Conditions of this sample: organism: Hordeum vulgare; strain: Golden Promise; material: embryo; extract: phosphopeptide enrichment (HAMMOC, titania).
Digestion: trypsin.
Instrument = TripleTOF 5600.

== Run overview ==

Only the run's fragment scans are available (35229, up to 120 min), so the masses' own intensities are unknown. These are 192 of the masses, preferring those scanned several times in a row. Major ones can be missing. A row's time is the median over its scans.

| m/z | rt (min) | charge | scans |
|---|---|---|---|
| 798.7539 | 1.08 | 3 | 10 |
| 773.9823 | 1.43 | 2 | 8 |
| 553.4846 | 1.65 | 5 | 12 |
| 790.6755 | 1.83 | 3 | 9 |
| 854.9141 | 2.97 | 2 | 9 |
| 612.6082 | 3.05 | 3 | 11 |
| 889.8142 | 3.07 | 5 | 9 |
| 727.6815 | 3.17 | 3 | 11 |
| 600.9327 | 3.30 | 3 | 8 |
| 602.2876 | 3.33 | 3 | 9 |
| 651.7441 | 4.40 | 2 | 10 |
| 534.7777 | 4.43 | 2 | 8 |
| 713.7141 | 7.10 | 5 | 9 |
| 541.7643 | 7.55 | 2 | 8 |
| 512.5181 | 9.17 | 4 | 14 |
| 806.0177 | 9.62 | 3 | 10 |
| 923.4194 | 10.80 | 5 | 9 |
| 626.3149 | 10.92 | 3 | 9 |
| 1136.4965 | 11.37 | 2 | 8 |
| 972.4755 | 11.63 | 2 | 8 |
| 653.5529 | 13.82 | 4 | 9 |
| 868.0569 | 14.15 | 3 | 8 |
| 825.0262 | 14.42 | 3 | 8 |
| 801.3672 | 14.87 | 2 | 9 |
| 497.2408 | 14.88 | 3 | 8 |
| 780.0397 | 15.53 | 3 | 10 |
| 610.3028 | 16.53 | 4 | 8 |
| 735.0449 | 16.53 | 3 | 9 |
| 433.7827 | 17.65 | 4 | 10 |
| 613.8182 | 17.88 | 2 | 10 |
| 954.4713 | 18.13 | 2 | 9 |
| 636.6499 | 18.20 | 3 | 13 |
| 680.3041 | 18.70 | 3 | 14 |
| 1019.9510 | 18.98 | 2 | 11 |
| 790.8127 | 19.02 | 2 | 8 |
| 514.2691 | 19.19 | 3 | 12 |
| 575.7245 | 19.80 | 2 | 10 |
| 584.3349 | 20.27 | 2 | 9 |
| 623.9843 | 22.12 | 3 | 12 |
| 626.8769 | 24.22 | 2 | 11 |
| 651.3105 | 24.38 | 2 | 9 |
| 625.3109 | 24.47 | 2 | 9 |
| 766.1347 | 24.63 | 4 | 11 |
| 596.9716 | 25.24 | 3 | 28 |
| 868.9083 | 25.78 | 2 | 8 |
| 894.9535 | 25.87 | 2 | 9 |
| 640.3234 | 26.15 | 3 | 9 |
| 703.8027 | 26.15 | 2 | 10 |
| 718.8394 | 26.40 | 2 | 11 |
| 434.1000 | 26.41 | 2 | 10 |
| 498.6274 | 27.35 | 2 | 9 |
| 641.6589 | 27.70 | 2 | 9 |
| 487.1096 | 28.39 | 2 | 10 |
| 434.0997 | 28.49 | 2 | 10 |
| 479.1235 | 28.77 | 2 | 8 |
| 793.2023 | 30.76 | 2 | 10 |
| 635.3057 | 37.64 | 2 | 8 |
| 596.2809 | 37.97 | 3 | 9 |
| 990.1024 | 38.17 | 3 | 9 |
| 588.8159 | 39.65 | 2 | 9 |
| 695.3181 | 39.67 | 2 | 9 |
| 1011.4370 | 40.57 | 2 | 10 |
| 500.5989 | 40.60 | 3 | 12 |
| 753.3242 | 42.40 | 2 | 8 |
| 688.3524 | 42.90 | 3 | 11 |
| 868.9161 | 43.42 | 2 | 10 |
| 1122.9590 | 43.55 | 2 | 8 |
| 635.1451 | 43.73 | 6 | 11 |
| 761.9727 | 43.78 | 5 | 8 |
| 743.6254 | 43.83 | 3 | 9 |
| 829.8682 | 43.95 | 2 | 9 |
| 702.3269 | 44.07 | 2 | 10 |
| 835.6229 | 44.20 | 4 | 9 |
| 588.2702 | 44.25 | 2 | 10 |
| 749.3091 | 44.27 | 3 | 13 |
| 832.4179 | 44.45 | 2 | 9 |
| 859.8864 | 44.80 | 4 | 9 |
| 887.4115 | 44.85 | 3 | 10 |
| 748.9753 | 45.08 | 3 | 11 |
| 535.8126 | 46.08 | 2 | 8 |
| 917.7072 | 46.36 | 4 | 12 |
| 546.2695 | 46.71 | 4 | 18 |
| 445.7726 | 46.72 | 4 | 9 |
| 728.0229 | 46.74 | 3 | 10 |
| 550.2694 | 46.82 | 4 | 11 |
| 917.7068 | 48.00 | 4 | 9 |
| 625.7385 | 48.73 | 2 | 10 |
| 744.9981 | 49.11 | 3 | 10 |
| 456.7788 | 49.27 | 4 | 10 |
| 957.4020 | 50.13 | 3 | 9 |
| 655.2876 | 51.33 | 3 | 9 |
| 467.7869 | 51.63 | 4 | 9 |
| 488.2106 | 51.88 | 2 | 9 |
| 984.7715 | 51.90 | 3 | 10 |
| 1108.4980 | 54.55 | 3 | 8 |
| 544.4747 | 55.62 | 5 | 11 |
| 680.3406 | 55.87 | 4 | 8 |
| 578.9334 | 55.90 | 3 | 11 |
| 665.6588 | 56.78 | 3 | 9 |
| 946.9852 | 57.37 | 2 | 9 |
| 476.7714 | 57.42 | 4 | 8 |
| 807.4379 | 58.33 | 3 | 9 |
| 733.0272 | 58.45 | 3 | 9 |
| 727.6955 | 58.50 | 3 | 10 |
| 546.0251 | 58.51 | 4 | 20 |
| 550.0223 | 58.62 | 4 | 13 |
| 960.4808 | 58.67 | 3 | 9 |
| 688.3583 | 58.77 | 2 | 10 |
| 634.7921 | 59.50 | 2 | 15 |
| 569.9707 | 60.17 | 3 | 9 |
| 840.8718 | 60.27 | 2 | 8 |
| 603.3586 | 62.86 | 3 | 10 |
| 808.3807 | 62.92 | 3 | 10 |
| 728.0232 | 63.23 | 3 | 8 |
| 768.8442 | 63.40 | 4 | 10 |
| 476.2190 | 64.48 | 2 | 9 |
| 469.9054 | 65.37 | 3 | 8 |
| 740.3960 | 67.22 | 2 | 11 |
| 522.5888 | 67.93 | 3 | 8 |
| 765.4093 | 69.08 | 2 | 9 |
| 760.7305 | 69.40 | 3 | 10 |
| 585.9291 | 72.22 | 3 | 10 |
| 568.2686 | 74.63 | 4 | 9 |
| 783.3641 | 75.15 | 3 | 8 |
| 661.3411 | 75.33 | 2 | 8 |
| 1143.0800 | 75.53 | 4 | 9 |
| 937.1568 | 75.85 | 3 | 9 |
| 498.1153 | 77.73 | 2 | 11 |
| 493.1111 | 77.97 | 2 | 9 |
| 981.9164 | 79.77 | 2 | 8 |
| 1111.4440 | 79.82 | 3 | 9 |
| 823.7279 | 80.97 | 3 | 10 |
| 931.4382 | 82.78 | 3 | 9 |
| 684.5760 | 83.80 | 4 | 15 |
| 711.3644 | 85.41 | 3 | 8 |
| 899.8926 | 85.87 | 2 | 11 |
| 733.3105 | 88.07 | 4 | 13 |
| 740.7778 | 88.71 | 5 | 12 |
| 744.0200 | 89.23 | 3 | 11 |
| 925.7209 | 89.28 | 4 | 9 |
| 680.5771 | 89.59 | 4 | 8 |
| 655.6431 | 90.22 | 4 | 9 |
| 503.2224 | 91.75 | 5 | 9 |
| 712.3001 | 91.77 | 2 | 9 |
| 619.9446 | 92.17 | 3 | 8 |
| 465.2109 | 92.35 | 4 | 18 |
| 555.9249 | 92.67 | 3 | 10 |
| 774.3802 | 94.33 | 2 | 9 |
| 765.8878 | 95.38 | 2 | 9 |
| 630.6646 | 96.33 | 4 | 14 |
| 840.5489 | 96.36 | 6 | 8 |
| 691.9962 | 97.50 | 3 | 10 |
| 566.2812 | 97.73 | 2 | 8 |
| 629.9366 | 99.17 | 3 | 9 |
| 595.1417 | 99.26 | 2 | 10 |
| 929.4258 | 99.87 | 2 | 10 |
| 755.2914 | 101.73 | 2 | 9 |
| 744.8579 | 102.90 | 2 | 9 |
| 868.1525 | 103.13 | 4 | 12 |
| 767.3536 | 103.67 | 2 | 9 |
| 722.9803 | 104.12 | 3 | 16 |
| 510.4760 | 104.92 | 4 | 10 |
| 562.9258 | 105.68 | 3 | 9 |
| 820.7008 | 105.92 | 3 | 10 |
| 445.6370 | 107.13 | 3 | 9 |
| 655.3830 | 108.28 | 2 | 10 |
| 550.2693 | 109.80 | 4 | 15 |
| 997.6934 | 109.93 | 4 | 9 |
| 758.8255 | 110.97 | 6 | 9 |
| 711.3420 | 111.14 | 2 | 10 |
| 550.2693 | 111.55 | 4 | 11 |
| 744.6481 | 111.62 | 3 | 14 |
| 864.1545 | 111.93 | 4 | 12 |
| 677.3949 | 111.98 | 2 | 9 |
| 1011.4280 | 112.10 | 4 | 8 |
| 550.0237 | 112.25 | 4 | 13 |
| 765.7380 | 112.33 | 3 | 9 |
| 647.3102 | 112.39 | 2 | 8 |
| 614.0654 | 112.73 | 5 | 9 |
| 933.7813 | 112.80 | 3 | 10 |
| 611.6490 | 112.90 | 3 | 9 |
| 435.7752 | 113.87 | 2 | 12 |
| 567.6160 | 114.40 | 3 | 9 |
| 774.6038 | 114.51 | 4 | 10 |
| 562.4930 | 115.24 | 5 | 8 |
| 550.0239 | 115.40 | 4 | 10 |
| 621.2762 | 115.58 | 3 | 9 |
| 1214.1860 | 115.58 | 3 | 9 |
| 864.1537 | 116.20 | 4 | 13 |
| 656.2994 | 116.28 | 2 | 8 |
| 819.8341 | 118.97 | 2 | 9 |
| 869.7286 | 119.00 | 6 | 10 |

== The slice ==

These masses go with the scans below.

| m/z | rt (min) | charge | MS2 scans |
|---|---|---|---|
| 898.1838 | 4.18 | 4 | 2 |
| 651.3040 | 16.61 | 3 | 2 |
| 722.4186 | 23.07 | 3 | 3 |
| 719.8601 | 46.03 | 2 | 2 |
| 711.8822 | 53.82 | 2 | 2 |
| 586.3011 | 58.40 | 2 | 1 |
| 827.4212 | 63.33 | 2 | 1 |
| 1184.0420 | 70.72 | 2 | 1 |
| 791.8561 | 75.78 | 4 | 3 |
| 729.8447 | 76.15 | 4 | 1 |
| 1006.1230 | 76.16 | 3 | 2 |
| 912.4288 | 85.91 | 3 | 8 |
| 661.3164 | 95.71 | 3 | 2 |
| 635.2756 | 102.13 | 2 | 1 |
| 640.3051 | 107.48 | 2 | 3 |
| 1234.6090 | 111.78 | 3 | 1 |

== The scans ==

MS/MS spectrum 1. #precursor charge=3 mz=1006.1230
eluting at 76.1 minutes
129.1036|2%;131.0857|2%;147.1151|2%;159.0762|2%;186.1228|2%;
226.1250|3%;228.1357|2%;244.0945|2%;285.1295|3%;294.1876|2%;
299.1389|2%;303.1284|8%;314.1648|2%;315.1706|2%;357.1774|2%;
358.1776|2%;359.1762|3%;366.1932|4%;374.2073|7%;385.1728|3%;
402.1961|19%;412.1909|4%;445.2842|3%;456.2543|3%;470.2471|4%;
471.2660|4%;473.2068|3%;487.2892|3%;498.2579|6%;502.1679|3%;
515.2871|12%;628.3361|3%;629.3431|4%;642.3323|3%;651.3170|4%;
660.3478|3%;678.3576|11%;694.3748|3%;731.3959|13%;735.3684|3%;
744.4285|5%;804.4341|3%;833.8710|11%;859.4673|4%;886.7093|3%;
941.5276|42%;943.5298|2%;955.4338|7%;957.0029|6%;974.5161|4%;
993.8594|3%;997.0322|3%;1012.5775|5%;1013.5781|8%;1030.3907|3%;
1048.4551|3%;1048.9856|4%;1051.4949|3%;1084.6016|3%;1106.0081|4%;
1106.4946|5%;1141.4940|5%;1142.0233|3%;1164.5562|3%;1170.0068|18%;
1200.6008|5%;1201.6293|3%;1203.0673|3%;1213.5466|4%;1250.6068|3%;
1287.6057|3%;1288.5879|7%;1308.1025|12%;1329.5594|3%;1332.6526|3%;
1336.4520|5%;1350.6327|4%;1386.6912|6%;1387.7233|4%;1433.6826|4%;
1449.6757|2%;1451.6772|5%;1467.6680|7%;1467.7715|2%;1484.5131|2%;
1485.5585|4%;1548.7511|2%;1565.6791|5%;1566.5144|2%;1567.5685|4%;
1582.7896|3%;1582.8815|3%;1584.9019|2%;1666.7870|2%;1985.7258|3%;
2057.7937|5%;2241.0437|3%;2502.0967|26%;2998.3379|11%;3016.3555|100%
What each peak is: {"129.1036": "y1-H2O", "147.1151": "y1", "244.0945": "int GAD", "303.1284": "b3", "385.1728": "b4-NH3", "402.1961": "b4", "445.2842": "y4", "487.2892": "a5", "498.2579": "b5-NH3", "515.2871": "b5", "660.3478": "b6-H2O", "678.3576": "b6", "735.3684": "b7", "744.4285": "y7", "833.8710": "y15 2+", "859.4673": "y8", "955.4338": "y18 2+", "1048.4551": "y19 2+", "1141.4940": "y21 2+", "1170.0068": "y22 2+", "1200.6008": "y11", "1308.1025": "y24 2+", "1350.6327": "b13", "1433.6826": "b14-H2O", "1451.6772": "b14", "1548.7511": "b15", "1565.6791": "y14", "2241.0437": "y22-H3PO4", "2502.0967": "y23", "3016.3555": "precursor"}
Peptide call: STNVLYGADWGSVTPTS(+79.97)PEDDAEVAARK
Conf.: 55%
Other contenders: STNVLYGADWGSVTPT(+79.97)SPEDDAEVAARK (40%)

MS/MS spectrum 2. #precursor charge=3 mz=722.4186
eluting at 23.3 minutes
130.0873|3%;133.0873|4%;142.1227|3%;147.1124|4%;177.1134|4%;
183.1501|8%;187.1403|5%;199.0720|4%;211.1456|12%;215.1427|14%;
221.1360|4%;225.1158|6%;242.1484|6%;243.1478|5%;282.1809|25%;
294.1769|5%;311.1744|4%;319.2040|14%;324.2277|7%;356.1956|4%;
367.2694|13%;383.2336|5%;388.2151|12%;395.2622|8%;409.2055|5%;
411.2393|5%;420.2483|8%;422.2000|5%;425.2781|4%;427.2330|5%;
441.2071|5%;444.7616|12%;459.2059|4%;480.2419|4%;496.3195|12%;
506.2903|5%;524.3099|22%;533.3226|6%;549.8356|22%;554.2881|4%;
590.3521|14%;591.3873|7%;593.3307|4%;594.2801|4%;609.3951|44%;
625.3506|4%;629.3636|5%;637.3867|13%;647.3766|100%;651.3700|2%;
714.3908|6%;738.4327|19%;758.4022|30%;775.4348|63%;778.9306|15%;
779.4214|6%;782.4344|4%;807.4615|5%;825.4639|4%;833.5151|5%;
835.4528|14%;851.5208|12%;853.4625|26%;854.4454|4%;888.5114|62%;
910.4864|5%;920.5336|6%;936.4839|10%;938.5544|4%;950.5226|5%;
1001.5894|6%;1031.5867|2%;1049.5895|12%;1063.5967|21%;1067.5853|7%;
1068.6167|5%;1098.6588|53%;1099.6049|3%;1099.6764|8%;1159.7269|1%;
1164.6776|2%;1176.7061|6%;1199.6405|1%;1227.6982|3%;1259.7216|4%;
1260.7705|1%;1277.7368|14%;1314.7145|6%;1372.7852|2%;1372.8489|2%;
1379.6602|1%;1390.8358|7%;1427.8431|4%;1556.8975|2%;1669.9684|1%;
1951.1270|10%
What each peak is: {"130.0873": "y1-NH3", "147.1124": "y1", "183.1501": "int PL-CO", "211.1456": "int PL", "215.1427": "b2", "242.1484": "int IQ", "282.1809": "int PLA", "294.1769": "b3-H2O", "324.2277": "int PII", "356.1956": "int IQGG", "388.2151": "y8 2+", "420.2483": "y4", "425.2781": "b4", "444.7616": "y9 2+", "459.2059": "int ELSE", "496.3195": "b5", "524.3099": "int PLAIE", "533.3226": "y5", "549.8356": "y11 2+", "590.3521": "y6", "591.3873": "b6-H2O", "609.3951": "b6", "629.3636": "y7-H2O", "647.3766": "y7", "738.4327": "b7", "758.4022": "y8-NH3", "775.4348": "y8", "778.9306": "y15 2+", "833.5151": "b8-H2O", "851.5208": "b8", "888.5114": "y9", "920.5336": "b9-H2O", "938.5544": "b9", "1001.5894": "y10", "1049.5895": "b10-H2O", "1067.5853": "b10", "1098.6588": "y11", "1227.6982": "y12", "1259.7216": "b12-H2O", "1277.7368": "b12", "1314.7145": "y13", "1372.7852": "b13-H2O", "1390.8358": "b13", "1669.9684": "y16", "1951.1270": "y19"}
Peptide call: LTPLAIELSEPIIQGGLTTAK
Conf.: 99%

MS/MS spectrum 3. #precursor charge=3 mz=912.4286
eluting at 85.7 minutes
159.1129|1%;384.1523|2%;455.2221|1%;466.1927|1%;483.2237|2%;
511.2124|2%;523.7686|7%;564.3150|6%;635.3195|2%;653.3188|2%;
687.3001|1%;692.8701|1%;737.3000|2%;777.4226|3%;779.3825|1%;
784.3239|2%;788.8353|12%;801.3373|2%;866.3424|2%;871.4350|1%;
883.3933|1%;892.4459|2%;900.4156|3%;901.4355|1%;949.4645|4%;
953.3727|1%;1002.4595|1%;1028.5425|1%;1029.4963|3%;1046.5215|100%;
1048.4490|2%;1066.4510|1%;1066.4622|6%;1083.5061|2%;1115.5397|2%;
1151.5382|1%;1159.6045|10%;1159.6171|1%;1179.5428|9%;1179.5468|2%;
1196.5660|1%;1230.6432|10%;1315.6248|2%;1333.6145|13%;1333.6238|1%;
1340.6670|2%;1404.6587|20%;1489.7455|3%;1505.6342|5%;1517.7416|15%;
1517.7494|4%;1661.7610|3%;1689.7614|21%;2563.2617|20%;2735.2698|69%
What each peak is: no ion series assigned
Peptide call: no peptide assigned

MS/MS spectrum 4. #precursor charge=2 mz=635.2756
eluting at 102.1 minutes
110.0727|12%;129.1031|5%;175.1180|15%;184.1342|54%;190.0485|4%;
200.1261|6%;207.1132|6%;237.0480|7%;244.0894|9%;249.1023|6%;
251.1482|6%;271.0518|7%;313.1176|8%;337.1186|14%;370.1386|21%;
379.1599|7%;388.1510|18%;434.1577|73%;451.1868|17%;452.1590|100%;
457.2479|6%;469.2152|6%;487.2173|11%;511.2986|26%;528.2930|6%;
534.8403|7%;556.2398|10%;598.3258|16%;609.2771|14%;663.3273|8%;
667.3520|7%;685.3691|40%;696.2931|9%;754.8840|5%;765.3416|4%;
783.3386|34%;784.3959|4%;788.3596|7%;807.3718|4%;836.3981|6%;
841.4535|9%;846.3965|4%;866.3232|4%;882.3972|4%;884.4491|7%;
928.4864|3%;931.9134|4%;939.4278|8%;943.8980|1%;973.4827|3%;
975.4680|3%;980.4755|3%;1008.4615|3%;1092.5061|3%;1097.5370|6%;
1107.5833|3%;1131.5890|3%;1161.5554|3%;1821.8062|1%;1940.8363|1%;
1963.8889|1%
What each peak is: {"175.1180": "y1", "244.0894": "b3", "313.1176": "b4-H2O", "370.1386": "b5-H2O", "388.1510": "b5", "487.2173": "b6", "511.2986": "y5-H3PO4", "556.2398": "b7-H2O", "598.3258": "y6-H3PO4", "609.2771": "y5", "685.3691": "y7-H3PO4", "765.3416": "y7-H2O", "783.3386": "y7", "841.4535": "y9-H3PO4", "882.3972": "y8", "928.4864": "y10-H3PO4", "939.4278": "y9", "1008.4615": "y10-H2O"}
Peptide call: (+42.01)-SGGSGVSSPS(+79.97)LGR
Conf.: 99%

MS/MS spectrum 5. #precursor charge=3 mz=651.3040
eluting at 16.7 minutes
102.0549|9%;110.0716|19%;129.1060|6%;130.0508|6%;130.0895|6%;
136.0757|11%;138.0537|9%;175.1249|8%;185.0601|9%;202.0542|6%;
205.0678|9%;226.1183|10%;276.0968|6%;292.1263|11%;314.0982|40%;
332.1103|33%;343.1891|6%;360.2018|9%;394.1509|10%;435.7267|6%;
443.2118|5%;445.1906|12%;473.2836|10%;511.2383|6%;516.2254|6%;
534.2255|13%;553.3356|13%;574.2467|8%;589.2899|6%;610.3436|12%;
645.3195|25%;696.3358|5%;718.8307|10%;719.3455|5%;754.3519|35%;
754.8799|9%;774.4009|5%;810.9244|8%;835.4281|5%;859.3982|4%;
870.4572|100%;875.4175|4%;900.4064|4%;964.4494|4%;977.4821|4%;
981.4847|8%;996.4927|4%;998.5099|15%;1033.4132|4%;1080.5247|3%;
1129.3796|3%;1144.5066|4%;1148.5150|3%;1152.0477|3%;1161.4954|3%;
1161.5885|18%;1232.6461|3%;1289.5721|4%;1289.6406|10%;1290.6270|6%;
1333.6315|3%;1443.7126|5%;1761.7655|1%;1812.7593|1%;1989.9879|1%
What each peak is: {"102.0549": "imm E", "110.0716": "imm H", "136.0757": "imm Y", "226.1183": "int QP", "292.1263": "int YQ", "314.0982": "b3-H2O", "332.1103": "b3", "360.2018": "y3", "435.7267": "y7 2+", "445.1906": "b4", "473.2836": "y4", "516.2254": "b5", "610.3436": "y5", "645.3195": "y11 2+", "718.8307": "y12 2+", "754.3519": "y13 2+", "870.4572": "y7", "875.4175": "y15 2+", "981.4847": "y8-NH3", "998.5099": "y8", "1161.4954": "b11-H2O", "1161.5885": "y9", "1289.6406": "y11", "1443.7126": "y13-CH4SO"}
Peptide call: DSEIAM(+15.99)GAYQPYHLANR
Conf.: 99%

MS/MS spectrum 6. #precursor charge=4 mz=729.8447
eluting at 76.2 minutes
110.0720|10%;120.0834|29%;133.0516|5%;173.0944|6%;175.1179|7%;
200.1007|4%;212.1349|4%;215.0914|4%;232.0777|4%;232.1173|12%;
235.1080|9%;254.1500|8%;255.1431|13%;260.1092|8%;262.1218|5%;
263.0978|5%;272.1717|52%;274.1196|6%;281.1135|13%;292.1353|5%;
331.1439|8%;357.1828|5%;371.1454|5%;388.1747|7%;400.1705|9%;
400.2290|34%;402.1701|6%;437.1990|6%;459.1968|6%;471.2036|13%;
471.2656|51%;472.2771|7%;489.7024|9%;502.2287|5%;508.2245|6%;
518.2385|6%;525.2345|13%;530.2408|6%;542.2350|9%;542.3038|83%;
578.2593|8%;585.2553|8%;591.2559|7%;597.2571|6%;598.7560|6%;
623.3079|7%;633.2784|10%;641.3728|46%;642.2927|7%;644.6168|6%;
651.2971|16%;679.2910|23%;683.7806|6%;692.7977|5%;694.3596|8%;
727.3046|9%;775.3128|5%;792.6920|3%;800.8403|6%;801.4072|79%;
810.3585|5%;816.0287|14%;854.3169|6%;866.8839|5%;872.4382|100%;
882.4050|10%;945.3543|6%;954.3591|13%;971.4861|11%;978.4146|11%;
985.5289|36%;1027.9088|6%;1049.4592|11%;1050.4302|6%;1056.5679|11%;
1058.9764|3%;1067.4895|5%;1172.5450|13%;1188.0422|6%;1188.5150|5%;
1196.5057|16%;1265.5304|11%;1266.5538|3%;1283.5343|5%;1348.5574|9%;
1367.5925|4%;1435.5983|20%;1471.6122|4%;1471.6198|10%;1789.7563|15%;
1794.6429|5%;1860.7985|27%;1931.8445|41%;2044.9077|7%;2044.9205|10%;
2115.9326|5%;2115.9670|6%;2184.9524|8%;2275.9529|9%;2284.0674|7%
What each peak is: {"110.0720": "imm H", "120.0834": "imm F", "175.1179": "y1", "235.1080": "a2", "255.1431": "y2-NH3", "263.0978": "b2", "272.1717": "y2", "331.1439": "b6-H2O 2+", "400.2290": "y3", "471.2036": "b4", "471.2656": "y4", "489.7024": "b9 2+", "525.2345": "b10 2+", "542.2350": "b5", "542.3038": "y5", "578.2593": "b17 3+", "597.2571": "b18 3+", "598.7560": "b11 2+", "633.2784": "b12-H2O 2+", "641.3728": "y6", "644.6168": "b20 3+", "651.2971": "a6", "679.2910": "b6", "683.7806": "b13-H2O 2+", "692.7977": "b13 2+", "727.3046": "b14-H2O 2+", "800.8403": "b15-H2O 2+", "801.4072": "y7", "816.0287": "b25 3+", "866.8839": "b17 2+", "872.4382": "y8", "882.4050": "b27 3+", "978.4146": "b9", "985.5289": "y9", "1049.4592": "b10", "1056.5679": "y10", "1188.0422": "b24 2+", "1196.5057": "b11", "1265.5304": "b12-H2O", "1283.5343": "b12", "1471.6198": "b14", "1789.7563": "b18", "1860.7985": "b19", "1931.8445": "b20", "2044.9205": "b21", "2115.9670": "b22", "2275.9529": "b23"}
Peptide call: DFHAAHPSDAFSTSFGGGAALAC(+57.02)VAAQPR
Conf.: 99%

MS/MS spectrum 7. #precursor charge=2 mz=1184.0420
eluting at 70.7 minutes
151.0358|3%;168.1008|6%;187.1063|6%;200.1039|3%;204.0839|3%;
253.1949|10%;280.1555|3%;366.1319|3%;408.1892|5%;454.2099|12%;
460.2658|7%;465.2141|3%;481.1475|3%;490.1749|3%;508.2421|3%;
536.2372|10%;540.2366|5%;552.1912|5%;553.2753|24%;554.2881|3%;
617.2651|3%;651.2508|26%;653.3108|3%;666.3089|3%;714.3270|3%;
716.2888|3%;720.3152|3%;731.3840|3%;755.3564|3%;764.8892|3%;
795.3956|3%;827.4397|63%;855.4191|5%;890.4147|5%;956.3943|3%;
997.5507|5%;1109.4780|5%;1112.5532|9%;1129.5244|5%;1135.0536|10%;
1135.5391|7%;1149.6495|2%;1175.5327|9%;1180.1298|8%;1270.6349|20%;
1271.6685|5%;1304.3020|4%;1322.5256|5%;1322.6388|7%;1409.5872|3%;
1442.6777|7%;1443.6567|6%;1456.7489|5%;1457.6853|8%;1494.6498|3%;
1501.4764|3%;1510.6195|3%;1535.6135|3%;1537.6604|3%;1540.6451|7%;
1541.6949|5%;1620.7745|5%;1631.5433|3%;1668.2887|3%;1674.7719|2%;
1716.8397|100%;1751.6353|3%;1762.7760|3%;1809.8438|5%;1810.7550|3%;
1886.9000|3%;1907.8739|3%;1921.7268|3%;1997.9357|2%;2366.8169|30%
What each peak is: {"200.1039": "int AQ", "454.2099": "b5-H3PO4", "481.1475": "b4", "552.1912": "b5", "553.2753": "b6-H3PO4", "651.2508": "b6", "827.4397": "y8", "997.5507": "y10", "1112.5532": "y11", "1135.0536": "precursor-H3PO4 2+", "1175.5327": "precursor-NH3 2+", "1270.6349": "y13", "1442.6777": "b14-H3PO4", "1540.6451": "b14", "1716.8397": "y16", "1762.7760": "b17-NH3", "1809.8438": "b18-H3PO4"}
Peptide call: S(+79.97)AQNAVPYWSADGIPAAQAQNK
Conf.: 90%

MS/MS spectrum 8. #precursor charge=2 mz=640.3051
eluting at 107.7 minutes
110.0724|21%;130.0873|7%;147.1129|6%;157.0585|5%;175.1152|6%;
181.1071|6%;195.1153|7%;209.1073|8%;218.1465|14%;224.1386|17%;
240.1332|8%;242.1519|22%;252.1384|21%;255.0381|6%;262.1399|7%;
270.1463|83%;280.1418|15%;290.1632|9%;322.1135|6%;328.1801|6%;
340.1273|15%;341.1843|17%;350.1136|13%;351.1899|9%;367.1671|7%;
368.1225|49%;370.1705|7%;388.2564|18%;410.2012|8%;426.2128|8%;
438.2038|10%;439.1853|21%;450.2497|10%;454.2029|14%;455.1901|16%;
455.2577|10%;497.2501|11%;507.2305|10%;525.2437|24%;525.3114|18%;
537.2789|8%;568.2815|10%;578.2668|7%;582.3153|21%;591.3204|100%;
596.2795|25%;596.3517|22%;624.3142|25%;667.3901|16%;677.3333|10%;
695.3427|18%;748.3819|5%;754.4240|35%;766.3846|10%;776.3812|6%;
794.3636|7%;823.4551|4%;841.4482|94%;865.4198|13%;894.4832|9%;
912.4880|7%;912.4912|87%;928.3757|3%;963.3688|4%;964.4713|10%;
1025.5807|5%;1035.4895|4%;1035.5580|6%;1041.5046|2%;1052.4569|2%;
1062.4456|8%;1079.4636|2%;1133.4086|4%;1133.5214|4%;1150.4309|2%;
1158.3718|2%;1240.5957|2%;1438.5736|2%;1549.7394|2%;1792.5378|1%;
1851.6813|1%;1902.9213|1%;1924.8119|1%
What each peak is: {"110.0724": "imm H", "130.0873": "y1-NH3", "147.1129": "y1", "157.0585": "b2-H3PO4", "242.1519": "int AVA", "255.0381": "b2", "270.1463": "b3-H3PO4", "280.1418": "int AAH", "290.1632": "y6-NH3 2+", "340.1273": "a3", "341.1843": "b4-H3PO4", "350.1136": "b3-H2O", "368.1225": "b3", "388.2564": "y4", "525.3114": "y5", "591.3204": "precursor-H3PO4 2+", "596.3517": "y6", "667.3901": "y7", "754.4240": "y8", "841.4482": "y9", "865.4198": "b10-H3PO4", "894.4832": "y10-H2O", "912.4912": "y10", "1025.5807": "y11"}
Peptide call: SS(+79.97)LASSAAHAVAK
Conf.: 55%
Other contenders: S(+79.97)SLASSAAHAVAK (45%)

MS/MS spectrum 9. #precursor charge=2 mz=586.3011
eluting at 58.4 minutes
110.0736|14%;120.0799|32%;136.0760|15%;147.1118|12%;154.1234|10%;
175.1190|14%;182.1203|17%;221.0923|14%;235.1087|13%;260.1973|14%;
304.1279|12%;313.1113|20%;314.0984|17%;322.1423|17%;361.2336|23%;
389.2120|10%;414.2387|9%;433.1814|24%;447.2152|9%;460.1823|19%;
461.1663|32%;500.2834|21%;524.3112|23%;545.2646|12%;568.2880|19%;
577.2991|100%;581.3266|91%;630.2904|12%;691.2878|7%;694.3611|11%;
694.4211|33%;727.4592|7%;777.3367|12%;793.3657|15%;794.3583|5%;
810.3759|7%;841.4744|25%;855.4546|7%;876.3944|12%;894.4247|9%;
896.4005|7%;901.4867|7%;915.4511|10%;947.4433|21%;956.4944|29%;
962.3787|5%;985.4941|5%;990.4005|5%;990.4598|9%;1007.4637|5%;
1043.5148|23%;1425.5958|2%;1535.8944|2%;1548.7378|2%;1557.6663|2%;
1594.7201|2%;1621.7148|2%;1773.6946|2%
What each peak is: {"120.0799": "imm F", "136.0760": "imm Y", "147.1118": "y1", "221.0923": "int GY", "260.1973": "y2", "313.1113": "b3-H2O", "314.0984": "b3-NH3", "460.1823": "b4-H2O", "461.1663": "b4-NH3", "524.3112": "y4", "577.2991": "precursor-H2O 2+", "581.3266": "y5", "630.2904": "b6-H2O", "694.4211": "y6", "793.3657": "b7-H2O", "841.4744": "y7", "956.4944": "y8", "1007.4637": "b9-H2O"}
Peptide call: QSDFLGYTLK
Conf.: 99%

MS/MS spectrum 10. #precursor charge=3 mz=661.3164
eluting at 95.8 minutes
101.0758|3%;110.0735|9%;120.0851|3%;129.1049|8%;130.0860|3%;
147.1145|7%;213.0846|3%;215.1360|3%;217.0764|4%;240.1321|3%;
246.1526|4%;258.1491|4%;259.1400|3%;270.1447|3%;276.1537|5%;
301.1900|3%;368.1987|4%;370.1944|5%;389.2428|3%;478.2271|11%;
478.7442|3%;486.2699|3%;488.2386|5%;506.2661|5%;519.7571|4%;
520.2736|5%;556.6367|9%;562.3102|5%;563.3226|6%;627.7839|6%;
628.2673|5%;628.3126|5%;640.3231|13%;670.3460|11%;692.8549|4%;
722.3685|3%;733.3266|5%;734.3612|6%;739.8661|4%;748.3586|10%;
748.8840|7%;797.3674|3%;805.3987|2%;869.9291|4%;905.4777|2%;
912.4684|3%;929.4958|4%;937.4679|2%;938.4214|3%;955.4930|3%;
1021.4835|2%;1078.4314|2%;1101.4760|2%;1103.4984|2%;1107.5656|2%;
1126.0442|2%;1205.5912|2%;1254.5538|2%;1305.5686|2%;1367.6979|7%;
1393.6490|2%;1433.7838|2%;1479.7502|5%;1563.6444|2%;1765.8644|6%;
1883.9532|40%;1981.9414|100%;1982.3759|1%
What each peak is: {"130.0860": "y1-NH3", "147.1145": "y1", "258.1491": "y2-H2O", "276.1537": "y2", "389.2428": "y3", "478.2271": "b8-H3PO4 2+", "486.2699": "b4", "627.7839": "b11-H3PO4 2+", "733.3266": "b12 2+", "748.3586": "b13-H3PO4 2+", "797.3674": "b13 2+", "912.4684": "y8-NH3", "929.4958": "y8", "938.4214": "b7", "1367.6979": "b12-H3PO4", "1765.8644": "y14", "1981.9414": "precursor"}
Peptide call: TDLRS(+79.97)REDQGNIQIEK
Conf.: 80%
Other contenders: T(+79.97)DLRSREDQGNIQIEK (15%)

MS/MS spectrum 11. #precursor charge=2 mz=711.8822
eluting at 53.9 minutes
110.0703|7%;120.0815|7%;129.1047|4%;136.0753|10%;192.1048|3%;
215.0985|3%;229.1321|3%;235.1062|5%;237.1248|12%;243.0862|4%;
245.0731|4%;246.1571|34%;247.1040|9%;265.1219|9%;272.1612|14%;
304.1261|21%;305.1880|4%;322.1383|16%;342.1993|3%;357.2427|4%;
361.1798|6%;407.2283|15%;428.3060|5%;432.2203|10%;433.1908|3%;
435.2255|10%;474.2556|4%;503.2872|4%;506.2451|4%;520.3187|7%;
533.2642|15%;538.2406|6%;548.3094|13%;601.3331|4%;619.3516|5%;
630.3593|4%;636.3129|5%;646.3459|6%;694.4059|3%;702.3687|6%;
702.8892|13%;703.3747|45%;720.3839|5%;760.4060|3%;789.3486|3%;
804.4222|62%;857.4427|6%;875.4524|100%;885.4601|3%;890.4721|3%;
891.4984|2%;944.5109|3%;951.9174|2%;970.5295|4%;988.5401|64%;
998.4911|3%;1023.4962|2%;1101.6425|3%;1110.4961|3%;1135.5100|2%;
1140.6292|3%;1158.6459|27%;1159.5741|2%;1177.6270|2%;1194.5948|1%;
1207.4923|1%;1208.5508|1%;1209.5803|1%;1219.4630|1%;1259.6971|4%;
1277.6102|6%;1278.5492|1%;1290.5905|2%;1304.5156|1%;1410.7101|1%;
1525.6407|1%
What each peak is: {"136.0753": "imm Y", "229.1321": "y2-NH3", "237.1248": "a2", "246.1571": "y2", "247.1040": "b2-H2O", "265.1219": "b2", "272.1612": "int TGL", "304.1261": "b3-H2O", "322.1383": "b3", "361.1798": "y3", "407.2283": "a4", "432.2203": "y4", "435.2255": "b4", "533.2642": "y5", "548.3094": "b5", "601.3331": "b6-H2O", "619.3516": "b6", "630.3593": "y13 2+", "646.3459": "y6", "702.3687": "b7-H2O", "702.8892": "precursor-H2O 2+", "703.3747": "y7", "720.3839": "b7", "804.4222": "y8", "857.4427": "y9-H2O", "875.4524": "y9", "970.5295": "y10-H2O", "988.5401": "y10", "1101.6425": "y11", "1140.6292": "y12-H2O", "1158.6459": "y12", "1177.6270": "b12", "1259.6971": "y13"}
Peptide call: YTGLLATGLTADAR
Conf.: 99%

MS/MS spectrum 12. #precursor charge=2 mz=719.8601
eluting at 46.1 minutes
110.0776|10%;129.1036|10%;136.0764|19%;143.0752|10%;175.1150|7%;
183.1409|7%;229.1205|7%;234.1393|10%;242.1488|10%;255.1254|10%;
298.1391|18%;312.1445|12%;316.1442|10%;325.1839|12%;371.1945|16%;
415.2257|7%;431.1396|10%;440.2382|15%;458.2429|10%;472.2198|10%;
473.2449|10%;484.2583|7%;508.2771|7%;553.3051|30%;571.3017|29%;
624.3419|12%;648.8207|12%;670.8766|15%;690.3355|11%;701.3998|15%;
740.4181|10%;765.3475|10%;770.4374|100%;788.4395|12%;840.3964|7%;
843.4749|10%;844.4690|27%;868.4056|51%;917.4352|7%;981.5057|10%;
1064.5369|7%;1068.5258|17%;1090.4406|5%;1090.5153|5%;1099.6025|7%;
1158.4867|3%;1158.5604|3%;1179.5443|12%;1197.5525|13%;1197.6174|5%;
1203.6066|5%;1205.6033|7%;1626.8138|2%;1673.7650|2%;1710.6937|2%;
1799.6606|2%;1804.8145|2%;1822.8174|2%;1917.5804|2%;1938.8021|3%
What each peak is: {"234.1393": "y2", "242.1488": "b3", "371.1945": "b4", "553.3051": "b6-H2O", "571.3017": "b6", "648.8207": "y12 2+", "670.8766": "precursor-H3PO4 2+", "770.4374": "y8-H3PO4", "868.4056": "y8", "981.5057": "y9", "1068.5258": "y10", "1099.6025": "y11-H3PO4", "1179.5443": "y11-H2O", "1197.5525": "y11", "1205.6033": "b12"}
Peptide call: AAVESIPSGS(+79.97)LLSK
Conf.: 40%
Other contenders: AAVESIPS(+79.97)GSLLSK (30%); AAVESIPSGSLLS(+79.97)K (15%)

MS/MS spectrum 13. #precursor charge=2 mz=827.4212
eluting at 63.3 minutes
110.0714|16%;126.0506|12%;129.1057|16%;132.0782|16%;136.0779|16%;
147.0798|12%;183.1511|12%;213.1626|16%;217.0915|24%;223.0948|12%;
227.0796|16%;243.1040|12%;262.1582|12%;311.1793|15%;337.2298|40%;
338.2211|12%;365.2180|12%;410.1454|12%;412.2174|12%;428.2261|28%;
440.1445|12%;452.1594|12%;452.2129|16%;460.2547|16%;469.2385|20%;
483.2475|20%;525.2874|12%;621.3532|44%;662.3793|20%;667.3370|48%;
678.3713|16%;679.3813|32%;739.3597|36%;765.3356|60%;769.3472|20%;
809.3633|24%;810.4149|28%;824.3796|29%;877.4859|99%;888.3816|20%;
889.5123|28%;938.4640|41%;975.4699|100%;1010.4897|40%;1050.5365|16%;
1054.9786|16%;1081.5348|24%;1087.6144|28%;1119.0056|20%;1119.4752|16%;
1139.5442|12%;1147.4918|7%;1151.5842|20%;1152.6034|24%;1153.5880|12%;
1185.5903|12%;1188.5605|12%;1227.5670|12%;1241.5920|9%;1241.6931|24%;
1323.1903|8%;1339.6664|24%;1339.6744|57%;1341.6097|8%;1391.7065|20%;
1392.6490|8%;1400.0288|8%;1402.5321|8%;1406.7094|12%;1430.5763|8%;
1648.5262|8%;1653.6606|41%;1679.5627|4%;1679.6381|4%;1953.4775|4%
What each peak is: {"365.2180": "int PGPI", "412.2174": "b4", "428.2261": "y4-H3PO4", "452.2129": "b5-NH3", "469.2385": "b5", "621.3532": "y13-H3PO4 2+", "678.3713": "y14-H3PO4 2+", "679.3813": "b7", "765.3356": "y7", "877.4859": "y9-H3PO4", "889.5123": "b9", "975.4699": "y9", "1087.6144": "y11-H3PO4", "1185.5903": "y11", "1241.6931": "y13-H3PO4", "1339.6744": "y13"}
Peptide call: SLNPGPIPIPAAPS(+79.97)SR
Conf.: 55%
Other contenders: SLNPGPIPIPAAPSS(+79.97)R (35%)

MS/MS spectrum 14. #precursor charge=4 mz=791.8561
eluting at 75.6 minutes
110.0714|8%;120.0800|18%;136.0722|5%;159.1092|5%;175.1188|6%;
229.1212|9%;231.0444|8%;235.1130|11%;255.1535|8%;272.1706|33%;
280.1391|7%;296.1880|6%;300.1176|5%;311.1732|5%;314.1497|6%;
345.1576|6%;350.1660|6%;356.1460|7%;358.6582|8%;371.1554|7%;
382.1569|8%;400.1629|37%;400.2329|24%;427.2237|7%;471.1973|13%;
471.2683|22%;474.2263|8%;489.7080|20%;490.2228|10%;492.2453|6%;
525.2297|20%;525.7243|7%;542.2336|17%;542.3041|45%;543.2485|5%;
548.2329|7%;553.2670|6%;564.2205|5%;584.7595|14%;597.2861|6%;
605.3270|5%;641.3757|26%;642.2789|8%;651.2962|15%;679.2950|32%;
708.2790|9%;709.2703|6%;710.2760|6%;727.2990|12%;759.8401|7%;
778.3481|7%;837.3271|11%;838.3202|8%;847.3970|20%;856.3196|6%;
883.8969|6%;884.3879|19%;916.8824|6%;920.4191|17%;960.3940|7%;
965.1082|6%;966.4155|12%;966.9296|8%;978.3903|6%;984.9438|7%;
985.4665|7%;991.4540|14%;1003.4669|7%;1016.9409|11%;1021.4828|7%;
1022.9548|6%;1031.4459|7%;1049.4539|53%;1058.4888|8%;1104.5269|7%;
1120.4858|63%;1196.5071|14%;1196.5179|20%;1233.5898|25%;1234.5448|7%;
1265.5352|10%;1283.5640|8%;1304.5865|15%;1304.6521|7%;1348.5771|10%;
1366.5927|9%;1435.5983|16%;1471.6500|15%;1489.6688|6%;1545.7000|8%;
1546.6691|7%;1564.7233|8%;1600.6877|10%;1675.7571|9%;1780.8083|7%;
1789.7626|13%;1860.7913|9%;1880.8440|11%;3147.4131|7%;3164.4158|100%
Relative to scan 6, this peptide measures about 248.05 Da heavier. Shared peaks include scan 6's b18, b19, y1, y2, y3, y4, y5 and y6. Moved by the same mass: that scan's y8 to 1120.4858, y9 to 1233.5898, y10 to 1304.5865.
What each peak is: {"110.0714": "imm H", "120.0800": "imm F", "175.1188": "y1", "272.1706": "y2", "280.1391": "int HAA", "300.1176": "int PSD", "371.1554": "int PSDA", "382.1569": "b3-H2O", "400.1629": "b3", "400.2329": "y3", "471.1973": "b4", "471.2683": "y4", "489.7080": "b9 2+", "525.2297": "b10 2+", "542.2336": "b5", "542.3041": "y5", "641.3757": "y6", "642.2789": "b12 2+", "651.2962": "a6", "679.2950": "b6", "727.2990": "b14-H2O 2+", "847.3970": "y15 2+", "960.3940": "b9-H2O", "966.4155": "b20 2+", "978.3903": "b9", "984.9438": "y18 2+", "1022.9548": "b21 2+", "1031.4459": "b10-H2O", "1049.4539": "b10", "1058.4888": "b22 2+", "1120.4858": "y8", "1196.5071": "b11", "1233.5898": "y9", "1234.5448": "y23-H2O 2+", "1265.5352": "b12-H2O", "1283.5640": "b12", "1304.5865": "y10", "1366.5927": "b13-H2O", "1471.6500": "b14", "1489.6688": "y13", "1600.6877": "b15-H2O", "1780.8083": "y16", "1789.7626": "b18", "1860.7913": "b19"}
Peptide call: DFHAAHPSDAFSTSFGGGAALAC(+305.07)VAAQPR
Conf.: 90%

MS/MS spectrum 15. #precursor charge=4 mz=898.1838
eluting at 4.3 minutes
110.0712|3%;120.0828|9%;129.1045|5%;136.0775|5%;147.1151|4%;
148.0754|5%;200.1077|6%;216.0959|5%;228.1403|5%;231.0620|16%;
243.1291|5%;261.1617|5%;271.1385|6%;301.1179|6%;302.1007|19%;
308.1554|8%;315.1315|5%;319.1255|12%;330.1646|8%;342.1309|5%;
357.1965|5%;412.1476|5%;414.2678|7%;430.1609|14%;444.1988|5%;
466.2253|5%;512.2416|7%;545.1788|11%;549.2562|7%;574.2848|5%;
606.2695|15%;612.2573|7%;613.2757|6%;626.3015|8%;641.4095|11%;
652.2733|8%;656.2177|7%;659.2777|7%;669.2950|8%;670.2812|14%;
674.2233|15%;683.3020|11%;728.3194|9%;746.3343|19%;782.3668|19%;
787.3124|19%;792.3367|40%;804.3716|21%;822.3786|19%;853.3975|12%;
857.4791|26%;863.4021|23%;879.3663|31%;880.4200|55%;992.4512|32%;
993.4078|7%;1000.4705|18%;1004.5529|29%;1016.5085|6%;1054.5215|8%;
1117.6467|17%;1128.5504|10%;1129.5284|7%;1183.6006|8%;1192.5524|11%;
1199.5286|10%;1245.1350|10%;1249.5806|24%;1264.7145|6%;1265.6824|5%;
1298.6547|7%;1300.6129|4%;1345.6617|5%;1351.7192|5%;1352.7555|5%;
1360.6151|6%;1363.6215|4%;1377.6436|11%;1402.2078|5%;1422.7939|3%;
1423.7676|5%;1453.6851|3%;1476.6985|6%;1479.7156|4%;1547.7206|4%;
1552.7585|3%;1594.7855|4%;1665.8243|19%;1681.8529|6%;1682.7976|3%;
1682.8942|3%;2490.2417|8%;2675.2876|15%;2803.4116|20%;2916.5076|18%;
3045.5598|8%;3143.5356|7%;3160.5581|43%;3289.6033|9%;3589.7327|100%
What each peak is: {"110.0712": "imm H", "120.0828": "imm F", "147.1151": "y1", "231.0620": "b2", "302.1007": "b3", "315.1315": "int DAQ", "412.1476": "b4-H2O", "414.2678": "y4", "430.1609": "b4", "545.1788": "b5", "641.4095": "y6", "656.2177": "b6-H2O", "674.2233": "b6", "787.3124": "b7", "857.4791": "y8", "1004.5529": "y9", "1117.6467": "y10", "1129.5284": "b31 3+", "1245.1350": "y23 2+", "1264.7145": "y11", "1351.7192": "y12", "1402.2078": "y26 2+", "1422.7939": "y13", "1681.8529": "y16", "2803.4116": "y26", "2916.5076": "y27", "3045.5598": "y28", "3143.5356": "y29-NH3", "3160.5581": "y29", "3589.7327": "precursor"}
Peptide call: DDAQDEINTVDLSHNQLSGDASFLFSEARPIGK
Conf.: 99%

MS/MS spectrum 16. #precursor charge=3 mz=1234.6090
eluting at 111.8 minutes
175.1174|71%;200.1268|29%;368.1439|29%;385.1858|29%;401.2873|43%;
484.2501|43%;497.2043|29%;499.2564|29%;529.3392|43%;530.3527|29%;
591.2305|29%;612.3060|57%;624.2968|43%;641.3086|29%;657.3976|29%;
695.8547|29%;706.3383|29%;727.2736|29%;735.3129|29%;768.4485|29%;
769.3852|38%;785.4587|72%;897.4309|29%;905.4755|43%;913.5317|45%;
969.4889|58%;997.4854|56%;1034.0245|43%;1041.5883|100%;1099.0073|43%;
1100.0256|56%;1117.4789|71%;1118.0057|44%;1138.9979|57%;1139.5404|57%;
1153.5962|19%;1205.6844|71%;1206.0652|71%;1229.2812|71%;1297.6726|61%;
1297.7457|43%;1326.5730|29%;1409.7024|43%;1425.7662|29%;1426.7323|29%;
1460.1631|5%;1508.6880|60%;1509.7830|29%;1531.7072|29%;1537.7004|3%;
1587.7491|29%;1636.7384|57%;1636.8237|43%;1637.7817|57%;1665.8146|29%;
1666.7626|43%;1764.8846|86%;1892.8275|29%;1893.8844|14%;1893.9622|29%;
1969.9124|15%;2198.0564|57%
What each peak is: {"175.1174": "y1", "401.2873": "y3", "484.2501": "b4", "529.3392": "y4", "612.3060": "b5", "657.3976": "y5", "768.4485": "y6-NH3", "785.4587": "y6", "905.4755": "y14 2+", "913.5317": "y7", "969.4889": "y15 2+", "1041.5883": "y8", "1297.6726": "y10", "1425.7662": "y11", "1508.6880": "b12", "1636.7384": "b13"}
Peptide call: NQLQQQQQQQQQQQQQQQQQQQQQQQLLR
Conf.: 90%

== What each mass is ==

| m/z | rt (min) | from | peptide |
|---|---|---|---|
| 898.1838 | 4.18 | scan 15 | DDAQDEINTVDLSHNQLSGDASFLFSEARPIGK |
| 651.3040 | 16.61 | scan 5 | DSEIAM(+15.99)GAYQPYHLANR |
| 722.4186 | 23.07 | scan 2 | LTPLAIELSEPIIQGGLTTAK |
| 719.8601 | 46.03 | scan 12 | AAVESIPSGS(+79.97)LLSK (site uncertain) |
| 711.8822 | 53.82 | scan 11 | YTGLLATGLTADAR |
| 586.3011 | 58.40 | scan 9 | QSDFLGYTLK |
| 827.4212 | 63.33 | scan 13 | SLNPGPIPIPAAPS(+79.97)SR (site uncertain) |
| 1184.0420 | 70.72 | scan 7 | S(+79.97)AQNAVPYWSADGIPAAQAQNK |
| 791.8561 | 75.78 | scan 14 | DFHAAHPSDAFSTSFGGGAALAC(+305.07)VAAQPR |
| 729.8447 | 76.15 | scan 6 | DFHAAHPSDAFSTSFGGGAALAC(+57.02)VAAQPR |
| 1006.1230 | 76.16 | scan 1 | STNVLYGADWGSVTPTS(+79.97)PEDDAEVAARK (site uncertain) |
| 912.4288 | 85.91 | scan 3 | unassigned |
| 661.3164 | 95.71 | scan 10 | TDLRS(+79.97)REDQGNIQIEK (site uncertain) |
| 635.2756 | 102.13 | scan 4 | (+42.01)-SGGSGVSSPS(+79.97)LGR |
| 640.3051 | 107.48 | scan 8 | SS(+79.97)LASSAAHAVAK (site uncertain) |
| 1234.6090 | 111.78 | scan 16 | NQLQQQQQQQQQQQQQQQQQQQQQQQLLR |